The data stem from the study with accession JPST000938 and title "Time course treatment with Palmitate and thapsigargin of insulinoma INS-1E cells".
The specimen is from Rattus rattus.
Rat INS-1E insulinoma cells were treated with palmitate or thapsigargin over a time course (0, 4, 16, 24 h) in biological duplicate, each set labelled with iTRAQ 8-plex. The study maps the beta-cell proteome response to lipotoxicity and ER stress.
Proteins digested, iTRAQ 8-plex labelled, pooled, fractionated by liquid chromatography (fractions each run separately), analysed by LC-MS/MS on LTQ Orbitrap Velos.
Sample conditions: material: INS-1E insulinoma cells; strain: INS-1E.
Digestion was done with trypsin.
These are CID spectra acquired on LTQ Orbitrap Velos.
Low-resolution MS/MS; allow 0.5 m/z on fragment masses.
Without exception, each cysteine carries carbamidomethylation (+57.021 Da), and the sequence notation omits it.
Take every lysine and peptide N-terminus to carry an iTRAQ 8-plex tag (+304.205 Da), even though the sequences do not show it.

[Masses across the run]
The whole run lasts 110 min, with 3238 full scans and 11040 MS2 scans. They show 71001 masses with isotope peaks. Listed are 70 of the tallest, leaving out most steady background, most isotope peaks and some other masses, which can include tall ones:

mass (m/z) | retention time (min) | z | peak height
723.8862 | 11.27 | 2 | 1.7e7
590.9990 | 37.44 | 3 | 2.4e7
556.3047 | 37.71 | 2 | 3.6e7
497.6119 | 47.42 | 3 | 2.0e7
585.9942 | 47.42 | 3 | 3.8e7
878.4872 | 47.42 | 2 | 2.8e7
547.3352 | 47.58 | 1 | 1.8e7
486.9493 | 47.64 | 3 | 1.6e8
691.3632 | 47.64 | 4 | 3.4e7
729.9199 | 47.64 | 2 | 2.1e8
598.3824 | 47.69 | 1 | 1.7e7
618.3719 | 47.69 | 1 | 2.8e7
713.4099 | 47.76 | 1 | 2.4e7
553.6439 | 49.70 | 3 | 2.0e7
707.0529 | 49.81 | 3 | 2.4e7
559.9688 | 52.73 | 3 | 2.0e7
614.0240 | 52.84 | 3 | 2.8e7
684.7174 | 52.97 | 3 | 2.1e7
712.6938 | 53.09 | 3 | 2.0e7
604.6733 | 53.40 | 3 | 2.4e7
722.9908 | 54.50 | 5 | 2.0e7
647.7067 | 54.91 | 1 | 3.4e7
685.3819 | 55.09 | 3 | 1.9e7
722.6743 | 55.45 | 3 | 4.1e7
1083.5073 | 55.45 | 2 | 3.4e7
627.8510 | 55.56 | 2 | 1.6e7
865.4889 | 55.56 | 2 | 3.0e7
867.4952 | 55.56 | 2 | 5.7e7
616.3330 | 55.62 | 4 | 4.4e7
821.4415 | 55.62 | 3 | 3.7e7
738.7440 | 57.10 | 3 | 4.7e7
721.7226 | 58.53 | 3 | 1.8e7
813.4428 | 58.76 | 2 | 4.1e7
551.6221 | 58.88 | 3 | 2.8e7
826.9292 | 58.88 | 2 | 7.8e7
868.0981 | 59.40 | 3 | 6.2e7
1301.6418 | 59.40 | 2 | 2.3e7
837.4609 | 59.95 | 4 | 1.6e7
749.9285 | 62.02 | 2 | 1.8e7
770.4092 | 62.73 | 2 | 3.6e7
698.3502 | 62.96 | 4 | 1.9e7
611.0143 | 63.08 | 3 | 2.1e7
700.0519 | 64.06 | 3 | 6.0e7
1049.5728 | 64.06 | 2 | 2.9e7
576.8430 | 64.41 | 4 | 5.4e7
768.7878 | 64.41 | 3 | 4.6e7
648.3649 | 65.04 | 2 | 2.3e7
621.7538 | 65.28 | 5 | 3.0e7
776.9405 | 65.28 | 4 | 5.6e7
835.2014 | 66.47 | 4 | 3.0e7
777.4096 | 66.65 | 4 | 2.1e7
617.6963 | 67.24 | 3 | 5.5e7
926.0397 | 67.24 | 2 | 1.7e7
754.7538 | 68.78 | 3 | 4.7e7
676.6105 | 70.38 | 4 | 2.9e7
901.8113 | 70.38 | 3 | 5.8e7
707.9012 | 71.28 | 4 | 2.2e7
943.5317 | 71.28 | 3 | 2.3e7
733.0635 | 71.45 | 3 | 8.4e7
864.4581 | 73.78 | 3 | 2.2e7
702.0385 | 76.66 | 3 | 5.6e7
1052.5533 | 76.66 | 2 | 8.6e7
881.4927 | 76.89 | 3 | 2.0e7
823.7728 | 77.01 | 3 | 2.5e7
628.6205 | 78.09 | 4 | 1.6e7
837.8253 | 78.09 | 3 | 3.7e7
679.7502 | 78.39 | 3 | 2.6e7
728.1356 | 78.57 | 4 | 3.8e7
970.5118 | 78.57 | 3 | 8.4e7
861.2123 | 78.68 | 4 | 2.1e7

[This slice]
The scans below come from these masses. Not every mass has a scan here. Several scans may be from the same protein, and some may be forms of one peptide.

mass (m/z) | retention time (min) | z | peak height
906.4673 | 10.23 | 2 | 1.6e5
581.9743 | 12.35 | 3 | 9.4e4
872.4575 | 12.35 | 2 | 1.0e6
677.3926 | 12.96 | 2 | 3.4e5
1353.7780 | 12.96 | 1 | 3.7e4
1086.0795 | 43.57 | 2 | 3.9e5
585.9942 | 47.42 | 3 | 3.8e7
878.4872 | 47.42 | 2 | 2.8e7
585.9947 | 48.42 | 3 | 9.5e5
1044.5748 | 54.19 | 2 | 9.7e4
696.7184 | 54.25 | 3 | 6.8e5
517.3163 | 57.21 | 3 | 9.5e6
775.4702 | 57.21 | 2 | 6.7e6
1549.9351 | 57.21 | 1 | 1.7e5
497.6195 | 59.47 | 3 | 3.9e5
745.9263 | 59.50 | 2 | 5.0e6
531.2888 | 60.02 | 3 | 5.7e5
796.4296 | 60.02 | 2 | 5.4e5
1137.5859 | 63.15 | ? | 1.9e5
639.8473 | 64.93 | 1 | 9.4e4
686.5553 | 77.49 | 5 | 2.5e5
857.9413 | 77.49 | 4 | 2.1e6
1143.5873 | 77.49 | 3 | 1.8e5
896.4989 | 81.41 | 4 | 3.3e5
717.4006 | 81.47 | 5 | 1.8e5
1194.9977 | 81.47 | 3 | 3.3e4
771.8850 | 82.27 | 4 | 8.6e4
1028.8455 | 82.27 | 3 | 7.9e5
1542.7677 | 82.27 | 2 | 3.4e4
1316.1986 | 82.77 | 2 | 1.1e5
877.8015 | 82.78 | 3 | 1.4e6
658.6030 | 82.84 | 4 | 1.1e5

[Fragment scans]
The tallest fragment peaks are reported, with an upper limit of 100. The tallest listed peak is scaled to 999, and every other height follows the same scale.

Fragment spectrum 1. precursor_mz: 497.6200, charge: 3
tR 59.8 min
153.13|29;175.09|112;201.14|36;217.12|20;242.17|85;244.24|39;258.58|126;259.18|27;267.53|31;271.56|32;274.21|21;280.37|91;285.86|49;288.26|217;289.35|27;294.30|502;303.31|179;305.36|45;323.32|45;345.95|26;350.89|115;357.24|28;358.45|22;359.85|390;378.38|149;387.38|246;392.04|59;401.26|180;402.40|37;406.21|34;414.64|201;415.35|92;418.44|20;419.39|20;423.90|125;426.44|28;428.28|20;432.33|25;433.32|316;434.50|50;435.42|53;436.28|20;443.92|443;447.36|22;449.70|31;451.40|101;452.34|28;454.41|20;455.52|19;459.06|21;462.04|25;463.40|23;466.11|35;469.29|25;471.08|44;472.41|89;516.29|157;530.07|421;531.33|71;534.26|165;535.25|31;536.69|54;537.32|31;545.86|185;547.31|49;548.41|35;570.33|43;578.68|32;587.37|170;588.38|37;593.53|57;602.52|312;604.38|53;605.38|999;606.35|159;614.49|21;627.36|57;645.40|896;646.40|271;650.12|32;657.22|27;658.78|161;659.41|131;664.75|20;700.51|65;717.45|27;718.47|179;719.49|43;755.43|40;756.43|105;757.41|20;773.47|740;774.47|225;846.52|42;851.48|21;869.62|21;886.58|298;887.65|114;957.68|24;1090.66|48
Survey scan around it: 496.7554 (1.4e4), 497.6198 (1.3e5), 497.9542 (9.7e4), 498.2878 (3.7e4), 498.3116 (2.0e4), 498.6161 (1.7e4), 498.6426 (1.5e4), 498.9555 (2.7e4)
Ion assignments: {"y(1) +R": 175.09, "y(2) +L": 288.26, "y(3) +L": 401.26, "y(5) +DE": 645.40, "y(5)++": 323.32, "y(6) +Q": 773.47, "y(6)++": 387.38, "y(7) +L": 886.58, "y(7)++": 443.92, "y(8) +A": 957.68, "y(9)++ +T": 530.07, "b(1) +Q": 433.32, "b(2) +T": 534.26, "b(3) +A": 605.38, "b(3)++": 303.31, "b(4) +L": 718.47, "b(4)++": 359.85, "b(5) +Q": 846.52, "b(5)++": 423.90, "b(7) +DE": 1090.66, "b(7)++": 545.86, "b(8)++ +L": 602.52, "b(9)++ +L": 658.78, "y(6)-NH3": 756.43, "y(6)-H2O++": 378.38, "b(2)-H2O": 516.29, "b(3)-H2O": 587.37, "b(4)-H2O": 700.51, "b(6)-H2O++": 472.41, "y(3) isotope": 402.40, "b(1) isotope": 434.50, "b(2) isotope": 535.25, "b(3) isotope": 606.35, "y(5) isotope": 646.40, "b(4) isotope": 719.49, "y(6)-NH3 isotope": 757.41, "y(6) isotope": 774.47, "y(7) isotope": 887.65}
Top hit: QTALQDELLR
ID confidence: firm, 99%
Runners-up: nothing close

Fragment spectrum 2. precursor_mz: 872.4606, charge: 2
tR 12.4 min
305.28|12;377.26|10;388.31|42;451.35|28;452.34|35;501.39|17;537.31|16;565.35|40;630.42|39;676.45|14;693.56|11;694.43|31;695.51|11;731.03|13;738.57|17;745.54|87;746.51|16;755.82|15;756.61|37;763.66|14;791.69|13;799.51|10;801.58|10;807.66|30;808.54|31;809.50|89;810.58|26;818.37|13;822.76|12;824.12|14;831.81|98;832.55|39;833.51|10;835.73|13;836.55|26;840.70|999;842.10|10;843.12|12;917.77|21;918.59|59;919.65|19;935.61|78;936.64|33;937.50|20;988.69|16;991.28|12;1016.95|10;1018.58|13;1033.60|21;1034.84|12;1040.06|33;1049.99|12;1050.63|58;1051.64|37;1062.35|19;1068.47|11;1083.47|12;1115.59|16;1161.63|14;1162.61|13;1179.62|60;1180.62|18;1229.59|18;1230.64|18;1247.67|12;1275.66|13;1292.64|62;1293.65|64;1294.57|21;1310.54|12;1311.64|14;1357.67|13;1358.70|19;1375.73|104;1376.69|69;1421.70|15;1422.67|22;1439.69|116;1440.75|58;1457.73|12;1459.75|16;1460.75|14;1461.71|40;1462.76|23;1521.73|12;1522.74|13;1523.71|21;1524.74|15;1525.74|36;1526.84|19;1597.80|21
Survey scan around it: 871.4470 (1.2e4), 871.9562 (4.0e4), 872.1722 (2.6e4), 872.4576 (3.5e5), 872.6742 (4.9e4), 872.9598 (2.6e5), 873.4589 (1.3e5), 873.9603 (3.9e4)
Ion assignments: {"y(1) +K": 451.35, "y(4) +NQN": 807.66, "y(5) +Q": 935.61, "y(6) +D": 1050.63, "y(8) +IE": 1292.64, "b(1) +M(ox)": 452.34, "b(3) +IE": 694.43, "b(4) +D": 809.50, "b(8)": 1293.65, "y(5)-NH3": 918.59, "b(3) isotope": 695.51, "b(4) isotope": 810.58, "y(5)-NH3 isotope": 919.65, "y(5) isotope": 936.64, "b(8) isotope": 1294.57}
Top hit: M(ox)IEDQNQNK
ID confidence: firm, 99%
Runners-up: nothing close

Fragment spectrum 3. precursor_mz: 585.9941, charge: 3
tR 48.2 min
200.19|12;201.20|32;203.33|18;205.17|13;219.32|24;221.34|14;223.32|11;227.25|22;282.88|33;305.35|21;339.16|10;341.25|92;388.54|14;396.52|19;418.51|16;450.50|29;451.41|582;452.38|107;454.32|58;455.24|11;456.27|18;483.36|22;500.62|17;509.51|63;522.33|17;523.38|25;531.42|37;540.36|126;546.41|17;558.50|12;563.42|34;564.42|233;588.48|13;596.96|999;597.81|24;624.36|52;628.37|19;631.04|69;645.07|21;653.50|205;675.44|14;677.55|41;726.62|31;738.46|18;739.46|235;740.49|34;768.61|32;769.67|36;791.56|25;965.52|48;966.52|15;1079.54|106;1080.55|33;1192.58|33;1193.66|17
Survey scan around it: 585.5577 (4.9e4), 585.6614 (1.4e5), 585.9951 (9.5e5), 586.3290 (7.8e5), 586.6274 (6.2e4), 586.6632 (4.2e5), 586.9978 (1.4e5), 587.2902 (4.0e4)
Ion assignments: {"y(1) +K": 451.41, "y(2) +I": 564.42, "y(2)++": 282.88, "y(3) +I": 677.55, "y(4) +N": 791.56, "y(6)++ +PE": 509.51, "b(2) +M(ox)A": 523.38, "b(3) +T": 624.36, "b(4) +D": 739.46, "b(6) +PE": 965.52, "b(6)++": 483.36, "b(7) +N": 1079.54, "b(7)++": 540.36, "b(8) +I": 1192.58, "b(8)++": 596.96, "b(7)-H2O++": 531.42, "b(4) isotope": 740.49, "b(6) isotope": 966.52, "b(7) isotope": 1080.55, "b(8) isotope": 1193.66}
Top hit: M(ox)ATDPENIIK
ID confidence: firm, 99%
Runners-up: nothing close

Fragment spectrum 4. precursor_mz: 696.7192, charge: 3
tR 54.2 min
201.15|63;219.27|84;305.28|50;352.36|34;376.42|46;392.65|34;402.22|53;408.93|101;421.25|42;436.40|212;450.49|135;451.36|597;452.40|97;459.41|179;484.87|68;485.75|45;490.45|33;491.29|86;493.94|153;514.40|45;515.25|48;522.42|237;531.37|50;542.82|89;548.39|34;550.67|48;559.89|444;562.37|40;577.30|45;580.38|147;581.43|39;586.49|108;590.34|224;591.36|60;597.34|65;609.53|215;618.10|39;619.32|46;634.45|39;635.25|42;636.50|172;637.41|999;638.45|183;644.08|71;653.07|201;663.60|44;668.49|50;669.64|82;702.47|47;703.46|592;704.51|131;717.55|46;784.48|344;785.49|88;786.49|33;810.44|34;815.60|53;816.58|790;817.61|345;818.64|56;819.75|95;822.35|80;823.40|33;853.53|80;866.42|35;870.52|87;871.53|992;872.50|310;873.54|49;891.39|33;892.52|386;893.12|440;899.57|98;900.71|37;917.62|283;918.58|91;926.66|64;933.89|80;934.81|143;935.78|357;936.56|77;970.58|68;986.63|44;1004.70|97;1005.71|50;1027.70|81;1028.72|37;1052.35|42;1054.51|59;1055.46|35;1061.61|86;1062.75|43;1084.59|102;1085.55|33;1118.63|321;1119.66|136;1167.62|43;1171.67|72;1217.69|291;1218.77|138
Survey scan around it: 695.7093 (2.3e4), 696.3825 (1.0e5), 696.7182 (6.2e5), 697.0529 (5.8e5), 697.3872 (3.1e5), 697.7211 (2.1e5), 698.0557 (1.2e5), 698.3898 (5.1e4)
Ion assignments: {"y(1) +K": 451.36, "y(2) +E": 580.38, "y(3) +G": 637.41, "y(4) +M(ox)": 784.48, "y(5) +S": 871.53, "y(5)++": 436.40, "y(6) +V": 970.58, "y(7) +G": 1027.70, "y(7)++": 514.40, "y(8) +G": 1084.59, "y(8)++": 542.82, "y(9) +S": 1171.67, "y(9)++": 586.49, "b(1) +A": 376.42, "b(2) +D": 491.29, "b(3) +V": 590.34, "b(4) +I": 703.46, "b(5) +I": 816.58, "b(5)++": 408.93, "b(6) +T": 917.62, "b(6)++": 459.41, "b(7) +S": 1004.70, "b(8) +G": 1061.61, "b(8)++": 531.37, "b(9) +G": 1118.63, "b(9)++": 559.89, "b(10) +V": 1217.69, "b(10)++": 609.53, "b(11)++ +S": 653.07, "b(14)++ +M(ox)GE": 819.75, "y(5)-H2O": 853.53, "b(6)-H2O": 899.57, "b(7)-H2O": 986.63, "b(7)-H2O++": 493.94, "b(8)-H2O++": 522.42, "y(1) isotope": 452.40, "y(2) isotope": 581.43, "b(3) isotope": 591.36, "y(3) isotope": 638.45, "b(4) isotope": 704.51, "y(4) isotope": 785.49, "b(5) isotope": 817.61, "y(5) isotope": 872.50, "b(6)-H2O isotope": 900.71, "b(6) isotope": 918.58, "b(7) isotope": 1005.71, "y(7) isotope": 1028.72, "b(8) isotope": 1062.75, "y(8) isotope": 1085.55, "b(9) isotope": 1119.66, "b(10) isotope": 1218.77}
Top hit: ADVIITSGGVSM(ox)GEK
ID confidence: firm, 99%
Runners-up: nothing close

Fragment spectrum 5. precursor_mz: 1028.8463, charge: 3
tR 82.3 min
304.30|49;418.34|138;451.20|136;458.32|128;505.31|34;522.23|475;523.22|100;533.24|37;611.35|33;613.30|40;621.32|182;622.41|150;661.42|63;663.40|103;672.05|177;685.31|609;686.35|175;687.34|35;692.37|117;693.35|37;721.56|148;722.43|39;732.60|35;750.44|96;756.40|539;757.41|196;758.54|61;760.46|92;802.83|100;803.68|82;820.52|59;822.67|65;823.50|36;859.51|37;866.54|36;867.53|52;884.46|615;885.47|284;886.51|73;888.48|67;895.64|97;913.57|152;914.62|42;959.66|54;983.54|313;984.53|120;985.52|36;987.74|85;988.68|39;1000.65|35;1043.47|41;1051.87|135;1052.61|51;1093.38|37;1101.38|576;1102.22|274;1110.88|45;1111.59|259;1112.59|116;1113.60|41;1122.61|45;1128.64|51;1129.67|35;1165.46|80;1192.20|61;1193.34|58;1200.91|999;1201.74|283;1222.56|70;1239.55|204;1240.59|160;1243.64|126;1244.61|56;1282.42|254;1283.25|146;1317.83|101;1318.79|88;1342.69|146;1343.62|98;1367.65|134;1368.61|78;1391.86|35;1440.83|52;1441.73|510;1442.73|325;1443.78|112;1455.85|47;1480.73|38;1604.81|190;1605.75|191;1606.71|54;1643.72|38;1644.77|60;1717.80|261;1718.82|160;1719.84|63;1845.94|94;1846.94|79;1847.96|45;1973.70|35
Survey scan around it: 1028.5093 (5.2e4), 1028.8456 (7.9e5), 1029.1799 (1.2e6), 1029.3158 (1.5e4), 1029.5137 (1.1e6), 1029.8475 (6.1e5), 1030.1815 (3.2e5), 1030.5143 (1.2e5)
Ion assignments: {"y(2) +ER": 304.30, "y(3) +M(ox)": 451.20, "y(4) +A": 522.23, "y(5) +Y": 685.31, "y(6) +A": 756.40, "y(7) +Q": 884.46, "y(8) +V": 983.54, "y(9) +Q": 1111.59, "y(10) +Q": 1239.55, "y(11) +Q": 1367.65, "y(12) +L": 1480.73, "y(13) +Y": 1643.72, "y(13)++": 822.67, "b(1) +I": 418.34, "b(2) +S": 505.31, "b(4) +SA": 663.40, "b(5) +S": 750.44, "b(6) +Y": 913.57, "b(7) +S": 1000.65, "b(8) +Q": 1128.64, "b(9) +D": 1243.64, "b(10) +V": 1342.69, "b(10)++": 672.05, "b(11) +V": 1441.73, "b(11)++": 721.56, "b(12) +Y": 1604.81, "b(12)++": 802.83, "b(13) +L": 1717.80, "b(13)++": 859.51, "b(14) +Q": 1845.94, "b(15)++ +Q": 987.74, "b(16)++ +Q": 1051.87, "b(17)++ +V": 1101.38, "b(19)++ +QA": 1200.91, "b(20)++ +Y": 1282.42, "b(21)++ +A": 1317.83, "b(23)++ +M(ox)E": 1455.85, "y(7)-H2O": 866.54, "y(10)-NH3": 1222.56, "b(6)-H2O": 895.64, "y(4) isotope": 523.22, "y(5) isotope": 686.35, "y(6) isotope": 757.41, "y(7) isotope": 885.47, "y(8) isotope": 984.53, "y(9) isotope": 1112.59, "b(8) isotope": 1129.67, "y(10) isotope": 1240.59, "b(9) isotope": 1244.61, "b(10) isotope": 1343.62, "y(11) isotope": 1368.61, "b(11) isotope": 1442.73, "b(12) isotope": 1605.75, "b(13) isotope": 1718.82, "b(14) isotope": 1846.94}
Top hit: ISSASYSQDVVYLQQQVQAYAM(ox)ER
ID confidence: firm, 99%
Runners-up: nothing close

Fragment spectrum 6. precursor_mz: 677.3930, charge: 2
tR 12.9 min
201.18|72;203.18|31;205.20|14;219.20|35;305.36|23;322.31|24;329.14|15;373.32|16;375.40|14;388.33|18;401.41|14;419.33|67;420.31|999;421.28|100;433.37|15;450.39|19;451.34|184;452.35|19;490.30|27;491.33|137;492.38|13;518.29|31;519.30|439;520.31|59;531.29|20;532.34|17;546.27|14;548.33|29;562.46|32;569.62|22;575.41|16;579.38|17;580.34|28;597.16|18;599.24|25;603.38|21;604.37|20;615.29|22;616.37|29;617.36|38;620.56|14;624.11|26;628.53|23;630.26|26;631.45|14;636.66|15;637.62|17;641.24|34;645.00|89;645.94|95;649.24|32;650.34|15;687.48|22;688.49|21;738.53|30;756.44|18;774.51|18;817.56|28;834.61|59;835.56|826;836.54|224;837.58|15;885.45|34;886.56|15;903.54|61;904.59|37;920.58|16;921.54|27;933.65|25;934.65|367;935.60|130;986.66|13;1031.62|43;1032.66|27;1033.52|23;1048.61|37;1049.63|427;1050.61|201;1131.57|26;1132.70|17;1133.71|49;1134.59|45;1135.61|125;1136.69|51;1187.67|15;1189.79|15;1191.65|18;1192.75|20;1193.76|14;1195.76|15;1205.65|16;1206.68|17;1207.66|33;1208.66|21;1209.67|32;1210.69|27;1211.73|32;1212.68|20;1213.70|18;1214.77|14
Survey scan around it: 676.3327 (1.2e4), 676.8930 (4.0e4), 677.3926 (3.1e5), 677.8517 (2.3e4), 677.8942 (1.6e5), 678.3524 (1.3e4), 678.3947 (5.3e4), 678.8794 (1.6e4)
Ion assignments: {"y(1) +K": 451.34, "y(2) +E": 580.34, "y(4) +AS": 738.53, "y(5) +P": 835.56, "y(6) +V": 934.65, "b(1) +D": 420.31, "b(2) +V": 519.30, "b(3) +P": 616.37, "b(4) +A": 687.48, "b(6) +SE": 903.54, "y(2)-H2O": 562.46, "y(5)-H2O": 817.56, "b(6)-H2O": 885.45, "a(2)": 491.33, "b(1) isotope": 421.28, "y(1) isotope": 452.35, "b(2) isotope": 520.31, "y(5) isotope": 836.54, "b(6)-H2O isotope": 886.56, "b(6) isotope": 904.59, "y(6) isotope": 935.60}
Top hit: DVPASEK
ID confidence: firm, 98%
Runners-up: nothing close

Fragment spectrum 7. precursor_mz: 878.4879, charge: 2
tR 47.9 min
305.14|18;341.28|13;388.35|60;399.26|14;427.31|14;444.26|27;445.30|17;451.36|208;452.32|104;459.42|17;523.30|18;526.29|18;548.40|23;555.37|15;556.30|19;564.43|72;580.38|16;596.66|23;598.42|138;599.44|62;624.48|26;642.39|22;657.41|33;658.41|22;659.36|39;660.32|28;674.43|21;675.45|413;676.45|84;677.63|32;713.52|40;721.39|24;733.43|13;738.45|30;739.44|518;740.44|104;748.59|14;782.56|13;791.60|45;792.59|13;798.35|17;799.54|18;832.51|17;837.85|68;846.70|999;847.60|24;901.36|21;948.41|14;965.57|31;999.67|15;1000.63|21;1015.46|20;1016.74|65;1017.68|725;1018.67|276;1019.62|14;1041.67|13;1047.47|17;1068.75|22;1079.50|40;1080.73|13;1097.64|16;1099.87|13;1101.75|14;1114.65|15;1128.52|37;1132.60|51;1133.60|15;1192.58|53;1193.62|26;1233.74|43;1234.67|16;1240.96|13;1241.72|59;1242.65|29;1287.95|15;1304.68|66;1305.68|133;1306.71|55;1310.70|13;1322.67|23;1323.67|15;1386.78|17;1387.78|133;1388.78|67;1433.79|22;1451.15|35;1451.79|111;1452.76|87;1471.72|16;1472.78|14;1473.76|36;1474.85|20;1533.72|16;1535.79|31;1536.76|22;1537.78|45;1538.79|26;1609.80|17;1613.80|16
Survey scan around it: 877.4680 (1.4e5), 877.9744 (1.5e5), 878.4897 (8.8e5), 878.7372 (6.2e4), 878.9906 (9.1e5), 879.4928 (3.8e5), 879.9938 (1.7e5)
The same neutral mass as scan 3, at another charge and at about the same time. Recurring here: scan 3's b(3), b(4), b(6), b(7), b(8), y(1), y(2) and y(4).
Ion assignments: {"y(1) +K": 451.36, "y(2) +I": 564.43, "y(4) +NI": 791.60, "y(6) +PE": 1017.68, "y(7) +D": 1132.60, "y(8) +T": 1233.74, "y(9) +A": 1304.68, "b(1) +M(ox)": 452.32, "b(3) +AT": 624.48, "b(4) +D": 739.44, "b(6) +PE": 965.57, "b(7) +N": 1079.50, "b(8) +I": 1192.58, "b(9) +I": 1305.68, "y(6)-NH3": 1000.63, "b(4)-H2O": 721.39, "b(4) isotope": 740.44, "y(4) isotope": 792.59, "y(6) isotope": 1018.67, "y(7) isotope": 1133.60, "b(8) isotope": 1193.62, "y(8) isotope": 1234.67, "b(9) isotope": 1306.71}
Top hit: M(ox)ATDPENIIK
ID confidence: firm, 99%
Runners-up: nothing close

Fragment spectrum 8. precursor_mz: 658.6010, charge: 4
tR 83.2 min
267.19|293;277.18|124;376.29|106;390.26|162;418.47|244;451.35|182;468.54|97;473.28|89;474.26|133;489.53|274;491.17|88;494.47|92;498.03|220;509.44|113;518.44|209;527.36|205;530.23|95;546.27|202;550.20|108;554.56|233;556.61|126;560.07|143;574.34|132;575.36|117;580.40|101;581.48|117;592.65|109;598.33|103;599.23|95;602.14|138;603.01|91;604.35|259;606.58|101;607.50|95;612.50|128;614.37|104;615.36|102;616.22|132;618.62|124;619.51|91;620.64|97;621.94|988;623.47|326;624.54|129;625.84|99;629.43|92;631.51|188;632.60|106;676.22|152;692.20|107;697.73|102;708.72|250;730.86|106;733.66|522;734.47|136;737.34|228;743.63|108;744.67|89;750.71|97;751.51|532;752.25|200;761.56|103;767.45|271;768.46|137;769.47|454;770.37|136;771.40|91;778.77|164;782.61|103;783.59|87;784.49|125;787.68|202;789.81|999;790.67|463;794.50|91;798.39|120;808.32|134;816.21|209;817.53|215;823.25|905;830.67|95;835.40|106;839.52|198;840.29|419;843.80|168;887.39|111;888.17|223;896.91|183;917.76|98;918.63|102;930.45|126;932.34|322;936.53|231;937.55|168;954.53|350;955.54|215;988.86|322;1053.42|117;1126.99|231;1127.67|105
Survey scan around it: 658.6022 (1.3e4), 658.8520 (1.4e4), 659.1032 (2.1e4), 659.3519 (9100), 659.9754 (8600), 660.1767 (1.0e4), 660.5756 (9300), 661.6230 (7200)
Ion assignments: {"y(2) +TM(ox)": 267.19, "y(6)": 769.47, "y(8) +NA": 954.53, "b(1) +A": 376.29, "b(8)++": 733.66, "b(9)++ +I": 789.81, "b(12)++ +VNA": 932.34, "b(13)++ +I": 988.86, "b(15)++ +M(ox)E": 1126.99, "y(8)-H2O": 936.53, "y(6) isotope": 770.37, "y(8)-H2O isotope": 937.55, "y(8) isotope": 955.54}
Top hit: ALKNNSNDIVNAIM(ox)ELTM(ox)
ID confidence: firm, 99%
Runners-up: nothing close

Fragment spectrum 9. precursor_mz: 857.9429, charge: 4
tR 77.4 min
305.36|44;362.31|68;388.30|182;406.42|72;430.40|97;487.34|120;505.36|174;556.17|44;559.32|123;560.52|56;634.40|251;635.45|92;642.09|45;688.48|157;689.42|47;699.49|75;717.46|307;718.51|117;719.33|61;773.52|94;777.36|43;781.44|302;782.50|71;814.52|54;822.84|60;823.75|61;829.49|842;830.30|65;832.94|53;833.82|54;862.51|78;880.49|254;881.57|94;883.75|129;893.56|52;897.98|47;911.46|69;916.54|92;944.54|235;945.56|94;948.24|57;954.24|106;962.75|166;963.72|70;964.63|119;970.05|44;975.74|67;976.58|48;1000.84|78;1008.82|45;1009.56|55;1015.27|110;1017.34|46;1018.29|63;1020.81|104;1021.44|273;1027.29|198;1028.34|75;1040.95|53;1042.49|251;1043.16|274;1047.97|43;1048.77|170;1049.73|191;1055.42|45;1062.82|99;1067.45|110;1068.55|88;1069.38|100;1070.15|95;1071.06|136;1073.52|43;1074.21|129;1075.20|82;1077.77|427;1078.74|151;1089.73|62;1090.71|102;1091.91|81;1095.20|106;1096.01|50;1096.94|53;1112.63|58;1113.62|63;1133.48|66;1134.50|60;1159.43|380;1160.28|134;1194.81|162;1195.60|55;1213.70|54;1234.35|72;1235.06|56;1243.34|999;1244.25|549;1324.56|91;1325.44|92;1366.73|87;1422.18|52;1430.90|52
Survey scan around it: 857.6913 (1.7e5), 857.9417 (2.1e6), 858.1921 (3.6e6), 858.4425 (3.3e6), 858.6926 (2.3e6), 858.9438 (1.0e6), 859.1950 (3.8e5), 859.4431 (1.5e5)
Ion assignments: {"y(4)": 430.40, "y(5) +E": 559.32, "y(6) +E": 688.48, "y(8) +FE": 964.63, "y(12)++": 897.98, "y(13)++ +E": 962.75, "y(14)++ +E": 1027.29, "y(15)++ +T": 1077.77, "y(16)++ +Y": 1159.43, "y(17)++ +A": 1194.81, "y(18)++ +P": 1243.34, "y(18)+++": 829.49, "y(19)++ +Y": 1324.56, "y(19)+++": 883.75, "b(1) +T": 406.42, "b(2) +V": 505.36, "b(3) +E": 634.40, "b(4) +M(ox)": 781.44, "b(5) +Y": 944.54, "b(7) +PA": 1112.63, "b(2)-H2O": 487.34, "a(5)": 916.54, "y(5) isotope": 560.52, "b(3) isotope": 635.45, "y(6) isotope": 689.42, "b(4) isotope": 782.50, "b(5) isotope": 945.56}
Top hit: TVEM(ox)YPAYTEEELKRFEEELAAR
ID confidence: firm, 99%
Runners-up: nothing close

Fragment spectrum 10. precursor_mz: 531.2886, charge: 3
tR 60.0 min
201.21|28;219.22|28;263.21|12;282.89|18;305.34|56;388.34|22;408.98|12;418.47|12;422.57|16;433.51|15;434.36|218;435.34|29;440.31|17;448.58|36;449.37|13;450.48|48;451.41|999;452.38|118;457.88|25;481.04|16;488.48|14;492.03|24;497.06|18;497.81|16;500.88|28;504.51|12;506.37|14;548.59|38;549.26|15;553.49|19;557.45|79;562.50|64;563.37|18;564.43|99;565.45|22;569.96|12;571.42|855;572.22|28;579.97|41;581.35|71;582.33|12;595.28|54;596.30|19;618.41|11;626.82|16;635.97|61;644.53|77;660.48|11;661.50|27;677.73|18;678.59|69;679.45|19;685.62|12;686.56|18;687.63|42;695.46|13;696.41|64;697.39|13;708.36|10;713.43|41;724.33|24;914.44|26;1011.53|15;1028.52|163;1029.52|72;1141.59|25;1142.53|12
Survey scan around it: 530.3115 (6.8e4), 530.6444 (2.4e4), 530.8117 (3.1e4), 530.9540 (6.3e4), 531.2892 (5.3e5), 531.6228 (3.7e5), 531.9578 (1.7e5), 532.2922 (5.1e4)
Ion assignments: {"y(1) +K": 451.41, "y(2) +L": 564.43, "y(3) +N": 678.59, "y(6)++ +FDW(diox)": 579.97, "b(2) +EF": 581.35, "b(3) +D": 696.41, "b(4) +W(diox)": 914.44, "b(4)++": 457.88, "b(5) +N": 1028.52, "b(6) +L": 1141.59, "b(6)++": 571.42, "y(3)-NH3": 661.50, "b(6)-H2O++": 562.50, "b(1) or y(1)-NH3": 434.36, "y(1) isotope": 452.38, "y(2) isotope": 565.45, "b(2) isotope": 582.33, "y(3) isotope": 679.45, "b(3) isotope": 697.39, "b(5) isotope": 1029.52, "b(6) isotope": 1142.53}
Top hit: EFDW(diox)NLK
ID confidence: good, 90%
Runners-up: nothing close

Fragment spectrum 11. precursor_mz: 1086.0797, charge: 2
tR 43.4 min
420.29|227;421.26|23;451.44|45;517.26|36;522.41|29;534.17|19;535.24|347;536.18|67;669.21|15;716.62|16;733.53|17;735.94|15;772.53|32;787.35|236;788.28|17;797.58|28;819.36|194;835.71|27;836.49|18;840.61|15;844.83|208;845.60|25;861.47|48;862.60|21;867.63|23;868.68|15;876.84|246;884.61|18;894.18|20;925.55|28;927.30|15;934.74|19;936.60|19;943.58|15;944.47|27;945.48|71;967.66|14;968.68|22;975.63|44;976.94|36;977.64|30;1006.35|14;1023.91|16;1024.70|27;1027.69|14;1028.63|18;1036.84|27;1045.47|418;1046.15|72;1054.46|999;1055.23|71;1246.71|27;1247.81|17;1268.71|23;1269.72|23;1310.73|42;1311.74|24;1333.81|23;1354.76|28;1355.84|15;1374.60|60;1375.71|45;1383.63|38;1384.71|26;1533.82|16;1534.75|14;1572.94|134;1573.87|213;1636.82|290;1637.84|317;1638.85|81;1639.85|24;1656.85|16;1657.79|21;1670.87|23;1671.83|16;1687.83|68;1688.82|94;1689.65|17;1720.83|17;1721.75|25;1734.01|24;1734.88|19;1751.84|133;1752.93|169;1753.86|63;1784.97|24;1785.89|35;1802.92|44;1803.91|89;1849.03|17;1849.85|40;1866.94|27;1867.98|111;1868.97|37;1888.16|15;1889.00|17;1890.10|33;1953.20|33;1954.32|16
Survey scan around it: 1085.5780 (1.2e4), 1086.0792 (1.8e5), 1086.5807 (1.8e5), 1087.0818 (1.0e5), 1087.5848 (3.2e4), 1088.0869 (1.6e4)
Ion assignments: {"y(1) +K": 451.44, "y(9)": 1374.60, "b(4)": 797.58, "b(5) +M(ox)": 944.47, "y(6)-NH3": 1024.70, "b(11)-NH3": 1572.94, "a(6)": 1045.47, "y(9) isotope": 1375.71}
Top hit: LNHQM(ox)EGLAFQMK
ID confidence: tentative, 40%
Runners-up: LNHQMEGLAFQM(ox)K [speculative, 25%]

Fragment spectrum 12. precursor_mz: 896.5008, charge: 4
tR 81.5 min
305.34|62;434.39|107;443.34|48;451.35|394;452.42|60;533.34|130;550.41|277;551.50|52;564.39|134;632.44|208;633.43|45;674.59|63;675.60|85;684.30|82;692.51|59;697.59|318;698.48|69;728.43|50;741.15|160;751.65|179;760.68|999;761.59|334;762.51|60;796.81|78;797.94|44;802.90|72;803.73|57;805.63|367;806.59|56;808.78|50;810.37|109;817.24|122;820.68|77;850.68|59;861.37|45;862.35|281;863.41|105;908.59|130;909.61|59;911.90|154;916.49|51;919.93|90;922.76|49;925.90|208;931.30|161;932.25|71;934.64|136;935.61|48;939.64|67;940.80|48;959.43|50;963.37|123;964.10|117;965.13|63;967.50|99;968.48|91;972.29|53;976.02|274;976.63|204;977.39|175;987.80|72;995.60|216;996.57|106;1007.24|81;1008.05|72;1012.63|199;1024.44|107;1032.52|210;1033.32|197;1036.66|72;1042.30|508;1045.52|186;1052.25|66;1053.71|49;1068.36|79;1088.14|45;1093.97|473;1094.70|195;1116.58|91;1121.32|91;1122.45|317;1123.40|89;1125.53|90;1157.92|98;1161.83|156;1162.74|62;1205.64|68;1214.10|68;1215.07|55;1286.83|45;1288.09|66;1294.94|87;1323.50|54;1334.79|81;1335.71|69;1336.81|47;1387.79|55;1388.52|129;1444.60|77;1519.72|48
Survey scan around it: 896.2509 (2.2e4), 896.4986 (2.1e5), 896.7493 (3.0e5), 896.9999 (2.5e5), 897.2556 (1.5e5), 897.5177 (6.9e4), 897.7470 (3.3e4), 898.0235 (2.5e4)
Ion assignments: {"y(1) +K": 451.35, "y(2) +L": 564.39, "y(3) +Q": 692.51, "y(4) +Q": 820.68, "y(5) +N": 934.64, "y(6)++ +K": 684.30, "y(7)++ +N": 741.15, "y(8)++ +E": 805.63, "y(9)++ +L": 862.35, "y(10)++ +V": 911.90, "y(11)++ +E": 976.02, "y(12)++ +I": 1032.52, "y(13)++ +A": 1068.36, "y(14)++ +N": 1125.53, "y(17)++ +PLE": 1294.94, "b(2) +EV": 533.34, "b(3) +V": 632.44, "b(5) +EM(ox)": 908.59, "b(6) +S": 995.60, "b(8) +PL": 1205.64, "b(9) +E": 1334.79, "b(11) +NA": 1519.72, "b(11)++": 760.68, "b(12)++ +I": 817.24, "b(14)++ +EV": 931.30, "b(15)++ +L": 987.80, "b(16)++ +E": 1052.25, "y(3)-H2O": 674.59, "b(11)-H2O++": 751.65, "b(1) or y(1)-NH3": 434.39, "y(1) isotope": 452.42, "b(3) isotope": 633.43, "b(5) isotope": 909.61, "y(5) isotope": 935.61, "b(6) isotope": 996.57, "b(9) isotope": 1335.71}
Top hit: EVVEM(ox)SPLENAIEVLENKNQQLK
ID confidence: firm, 99%
Runners-up: nothing close

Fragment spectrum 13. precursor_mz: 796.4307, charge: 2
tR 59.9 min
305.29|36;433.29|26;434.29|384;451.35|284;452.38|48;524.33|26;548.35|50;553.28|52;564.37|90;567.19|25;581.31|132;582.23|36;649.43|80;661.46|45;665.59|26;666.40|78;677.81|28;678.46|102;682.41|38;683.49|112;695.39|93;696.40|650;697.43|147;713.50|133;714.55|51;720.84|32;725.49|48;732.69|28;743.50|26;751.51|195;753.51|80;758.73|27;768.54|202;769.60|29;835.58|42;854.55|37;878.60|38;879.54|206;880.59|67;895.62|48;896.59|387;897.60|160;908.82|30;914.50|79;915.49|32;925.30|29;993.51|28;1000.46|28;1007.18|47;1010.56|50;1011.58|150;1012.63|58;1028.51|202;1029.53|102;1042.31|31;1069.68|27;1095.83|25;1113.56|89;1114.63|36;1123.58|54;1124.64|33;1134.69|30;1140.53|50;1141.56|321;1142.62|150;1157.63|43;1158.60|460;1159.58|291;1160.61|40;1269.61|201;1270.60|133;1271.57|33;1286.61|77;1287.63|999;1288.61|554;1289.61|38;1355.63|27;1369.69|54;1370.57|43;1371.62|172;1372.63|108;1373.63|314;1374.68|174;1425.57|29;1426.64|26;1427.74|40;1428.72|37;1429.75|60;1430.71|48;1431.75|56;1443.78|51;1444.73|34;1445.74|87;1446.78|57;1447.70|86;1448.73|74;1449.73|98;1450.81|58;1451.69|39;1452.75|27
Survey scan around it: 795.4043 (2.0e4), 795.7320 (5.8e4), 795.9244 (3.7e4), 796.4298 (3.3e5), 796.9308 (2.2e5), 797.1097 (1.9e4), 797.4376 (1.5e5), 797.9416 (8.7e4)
Same neutral mass as scan 10, in a different charge state and at about the same time. The peaks in common include that scan's b(2), b(3), b(4), b(5), b(6), y(1), y(2) and y(3).
Ion assignments: {"y(1) +K": 451.35, "y(2) +L": 564.37, "y(3) +N": 678.46, "y(4) +W(diox)": 896.59, "y(5) +D": 1011.58, "y(6) +F": 1158.60, "b(1) +E": 434.29, "b(2) +F": 581.31, "b(3) +D": 696.40, "b(4) +W(diox)": 914.50, "b(5) +N": 1028.51, "b(6) +L": 1141.56, "y(1)-H2O": 433.29, "y(3)-NH3": 661.46, "y(4)-NH3": 879.54, "y(5)-H2O": 993.51, "y(6)-H2O": 1140.53, "b(5)-H2O": 1010.56, "b(6)-H2O": 1123.58, "a(2)": 553.28, "a(5)": 1000.46, "a(6)": 1113.56, "y(1) isotope": 452.38, "b(2) isotope": 582.23, "b(3) isotope": 697.43, "y(4)-NH3 isotope": 880.59, "y(4) isotope": 897.60, "b(4) isotope": 915.49, "y(5) isotope": 1012.63, "b(5) isotope": 1029.53, "b(6) isotope": 1142.62, "y(6) isotope": 1159.58}
Top hit: EFDW(diox)NLK
ID confidence: good, 90%
Runners-up: nothing close

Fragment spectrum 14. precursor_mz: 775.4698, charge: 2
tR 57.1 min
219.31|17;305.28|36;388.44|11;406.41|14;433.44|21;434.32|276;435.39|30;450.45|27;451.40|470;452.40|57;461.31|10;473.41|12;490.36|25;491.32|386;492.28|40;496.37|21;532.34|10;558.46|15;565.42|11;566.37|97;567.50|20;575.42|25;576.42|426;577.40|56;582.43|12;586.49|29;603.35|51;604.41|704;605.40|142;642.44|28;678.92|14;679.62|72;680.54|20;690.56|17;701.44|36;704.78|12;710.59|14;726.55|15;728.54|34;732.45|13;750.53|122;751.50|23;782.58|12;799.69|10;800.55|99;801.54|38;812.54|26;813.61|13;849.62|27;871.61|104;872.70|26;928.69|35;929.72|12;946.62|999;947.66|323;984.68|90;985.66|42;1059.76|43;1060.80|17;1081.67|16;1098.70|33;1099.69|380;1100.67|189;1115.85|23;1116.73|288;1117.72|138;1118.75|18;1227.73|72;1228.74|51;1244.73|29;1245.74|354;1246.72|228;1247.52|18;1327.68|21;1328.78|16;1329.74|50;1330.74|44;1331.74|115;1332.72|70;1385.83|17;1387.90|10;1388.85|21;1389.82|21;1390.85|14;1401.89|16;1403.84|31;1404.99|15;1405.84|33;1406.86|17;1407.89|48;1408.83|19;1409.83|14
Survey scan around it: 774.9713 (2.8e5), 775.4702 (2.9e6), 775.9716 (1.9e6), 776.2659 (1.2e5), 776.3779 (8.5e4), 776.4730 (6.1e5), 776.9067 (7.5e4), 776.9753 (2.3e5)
Ion assignments: {"y(1) +K": 451.40, "y(2) +D": 566.37, "y(3) +L": 679.62, "y(4) +A": 750.53, "y(5) +V": 849.62, "y(6) +P": 946.62, "y(7) +L": 1059.76, "y(8) +G": 1116.73, "b(1) +E": 434.32, "b(2) +G": 491.32, "b(3) +L": 604.41, "b(4) +P": 701.44, "b(5) +V": 800.55, "b(6) +A": 871.61, "b(7) +L": 984.68, "b(8) +D": 1099.69, "y(1)-H2O": 433.44, "y(6)-H2O": 928.69, "y(8)-H2O": 1098.70, "b(3)-H2O": 586.49, "a(3)": 576.42, "b(1) isotope": 435.39, "y(1) isotope": 452.40, "b(2) isotope": 492.28, "y(2) isotope": 567.50, "b(3) isotope": 605.40, "y(3) isotope": 680.54, "y(4) isotope": 751.50, "b(5) isotope": 801.54, "b(6) isotope": 872.70, "y(6) isotope": 947.66, "b(7) isotope": 985.66, "y(7) isotope": 1060.80, "b(8) isotope": 1100.67, "y(8) isotope": 1117.72}
Top hit: EGLPVALDK
ID confidence: firm, 99%
Runners-up: nothing close

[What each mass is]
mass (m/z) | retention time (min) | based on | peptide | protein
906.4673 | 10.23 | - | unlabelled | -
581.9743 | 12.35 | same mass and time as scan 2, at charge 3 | M(ox)IEDQNQNK | Trip11
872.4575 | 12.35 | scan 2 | M(ox)IEDQNQNK | Trip11
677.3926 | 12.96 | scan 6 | DVPASEK | Nucb1
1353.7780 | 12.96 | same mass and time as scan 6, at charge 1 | DVPASEK | Nucb1
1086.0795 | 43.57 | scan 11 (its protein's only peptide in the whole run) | LNHQM(ox)EGLAFQMK (only a guess) | Apoa4, if the peptide is right (rests on one peptide)
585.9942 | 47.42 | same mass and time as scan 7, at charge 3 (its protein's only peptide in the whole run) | M(ox)ATDPENIIK | Syp (rests on one peptide)
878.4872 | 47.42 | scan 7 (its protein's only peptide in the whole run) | M(ox)ATDPENIIK | Syp (rests on one peptide)
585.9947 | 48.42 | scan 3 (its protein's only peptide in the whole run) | M(ox)ATDPENIIK | Syp (rests on one peptide)
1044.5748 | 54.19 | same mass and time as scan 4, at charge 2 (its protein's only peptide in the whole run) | ADVIITSGGVSM(ox)GEK | Gphn (rests on one peptide)
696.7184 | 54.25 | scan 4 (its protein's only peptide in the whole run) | ADVIITSGGVSM(ox)GEK | Gphn (rests on one peptide)
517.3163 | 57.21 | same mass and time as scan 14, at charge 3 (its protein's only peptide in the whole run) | EGLPVALDK | Rtraf-ps2 (rests on one peptide)
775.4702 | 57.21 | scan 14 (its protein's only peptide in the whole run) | EGLPVALDK | Rtraf-ps2 (rests on one peptide)
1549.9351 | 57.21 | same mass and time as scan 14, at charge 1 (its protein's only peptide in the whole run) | EGLPVALDK | Rtraf-ps2 (rests on one peptide)
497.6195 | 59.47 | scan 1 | QTALQDELLR | Trip11
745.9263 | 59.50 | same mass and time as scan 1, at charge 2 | QTALQDELLR | Trip11
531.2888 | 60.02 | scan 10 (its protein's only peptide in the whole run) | EFDW(diox)NLK | Ythdf1 (rests on one peptide)
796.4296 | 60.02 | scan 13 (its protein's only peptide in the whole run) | EFDW(diox)NLK | Ythdf1 (rests on one peptide)
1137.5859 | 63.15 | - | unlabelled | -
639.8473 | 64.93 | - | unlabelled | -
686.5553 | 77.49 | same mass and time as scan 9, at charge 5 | TVEM(ox)YPAYTEEELKRFEEELAAR | Nucb1
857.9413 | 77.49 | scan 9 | TVEM(ox)YPAYTEEELKRFEEELAAR | Nucb1
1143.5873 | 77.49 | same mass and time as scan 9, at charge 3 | TVEM(ox)YPAYTEEELKRFEEELAAR | Nucb1
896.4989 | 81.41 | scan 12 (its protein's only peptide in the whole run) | EVVEM(ox)SPLENAIEVLENKNQQLK | Dock4 (rests on one peptide)
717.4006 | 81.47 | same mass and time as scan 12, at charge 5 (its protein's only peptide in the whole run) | EVVEM(ox)SPLENAIEVLENKNQQLK | Dock4 (rests on one peptide)
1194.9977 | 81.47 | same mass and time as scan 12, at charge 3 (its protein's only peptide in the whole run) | EVVEM(ox)SPLENAIEVLENKNQQLK | Dock4 (rests on one peptide)
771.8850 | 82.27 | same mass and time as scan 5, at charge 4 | ISSASYSQDVVYLQQQVQAYAM(ox)ER | Trip11
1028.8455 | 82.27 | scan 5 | ISSASYSQDVVYLQQQVQAYAM(ox)ER | Trip11
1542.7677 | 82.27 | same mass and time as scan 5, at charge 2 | ISSASYSQDVVYLQQQVQAYAM(ox)ER | Trip11
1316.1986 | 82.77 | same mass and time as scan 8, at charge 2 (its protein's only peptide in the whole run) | ALKNNSNDIVNAIM(ox)ELTM(ox) | Naca (rests on one peptide)
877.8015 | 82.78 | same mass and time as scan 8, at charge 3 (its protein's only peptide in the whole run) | ALKNNSNDIVNAIM(ox)ELTM(ox) | Naca (rests on one peptide)
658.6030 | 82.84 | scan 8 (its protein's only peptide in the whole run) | ALKNNSNDIVNAIM(ox)ELTM(ox) | Naca (rests on one peptide)

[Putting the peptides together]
- Scans 1, 2 and 5: 3 peptides of Thyroid hormone receptor interactor 11 (Trip11, A0A8I5ZKA2, Rattus norvegicus). These scans cover residues 114-123, 878-886 and 1035-1058 of its 1914 residues.
- Scans 6 and 9: 2 peptides of Nucleobindin-1 (Nucb1, Q63083, Rattus norvegicus). These scans cover residues 334-356 and 436-442 of its 459 residues.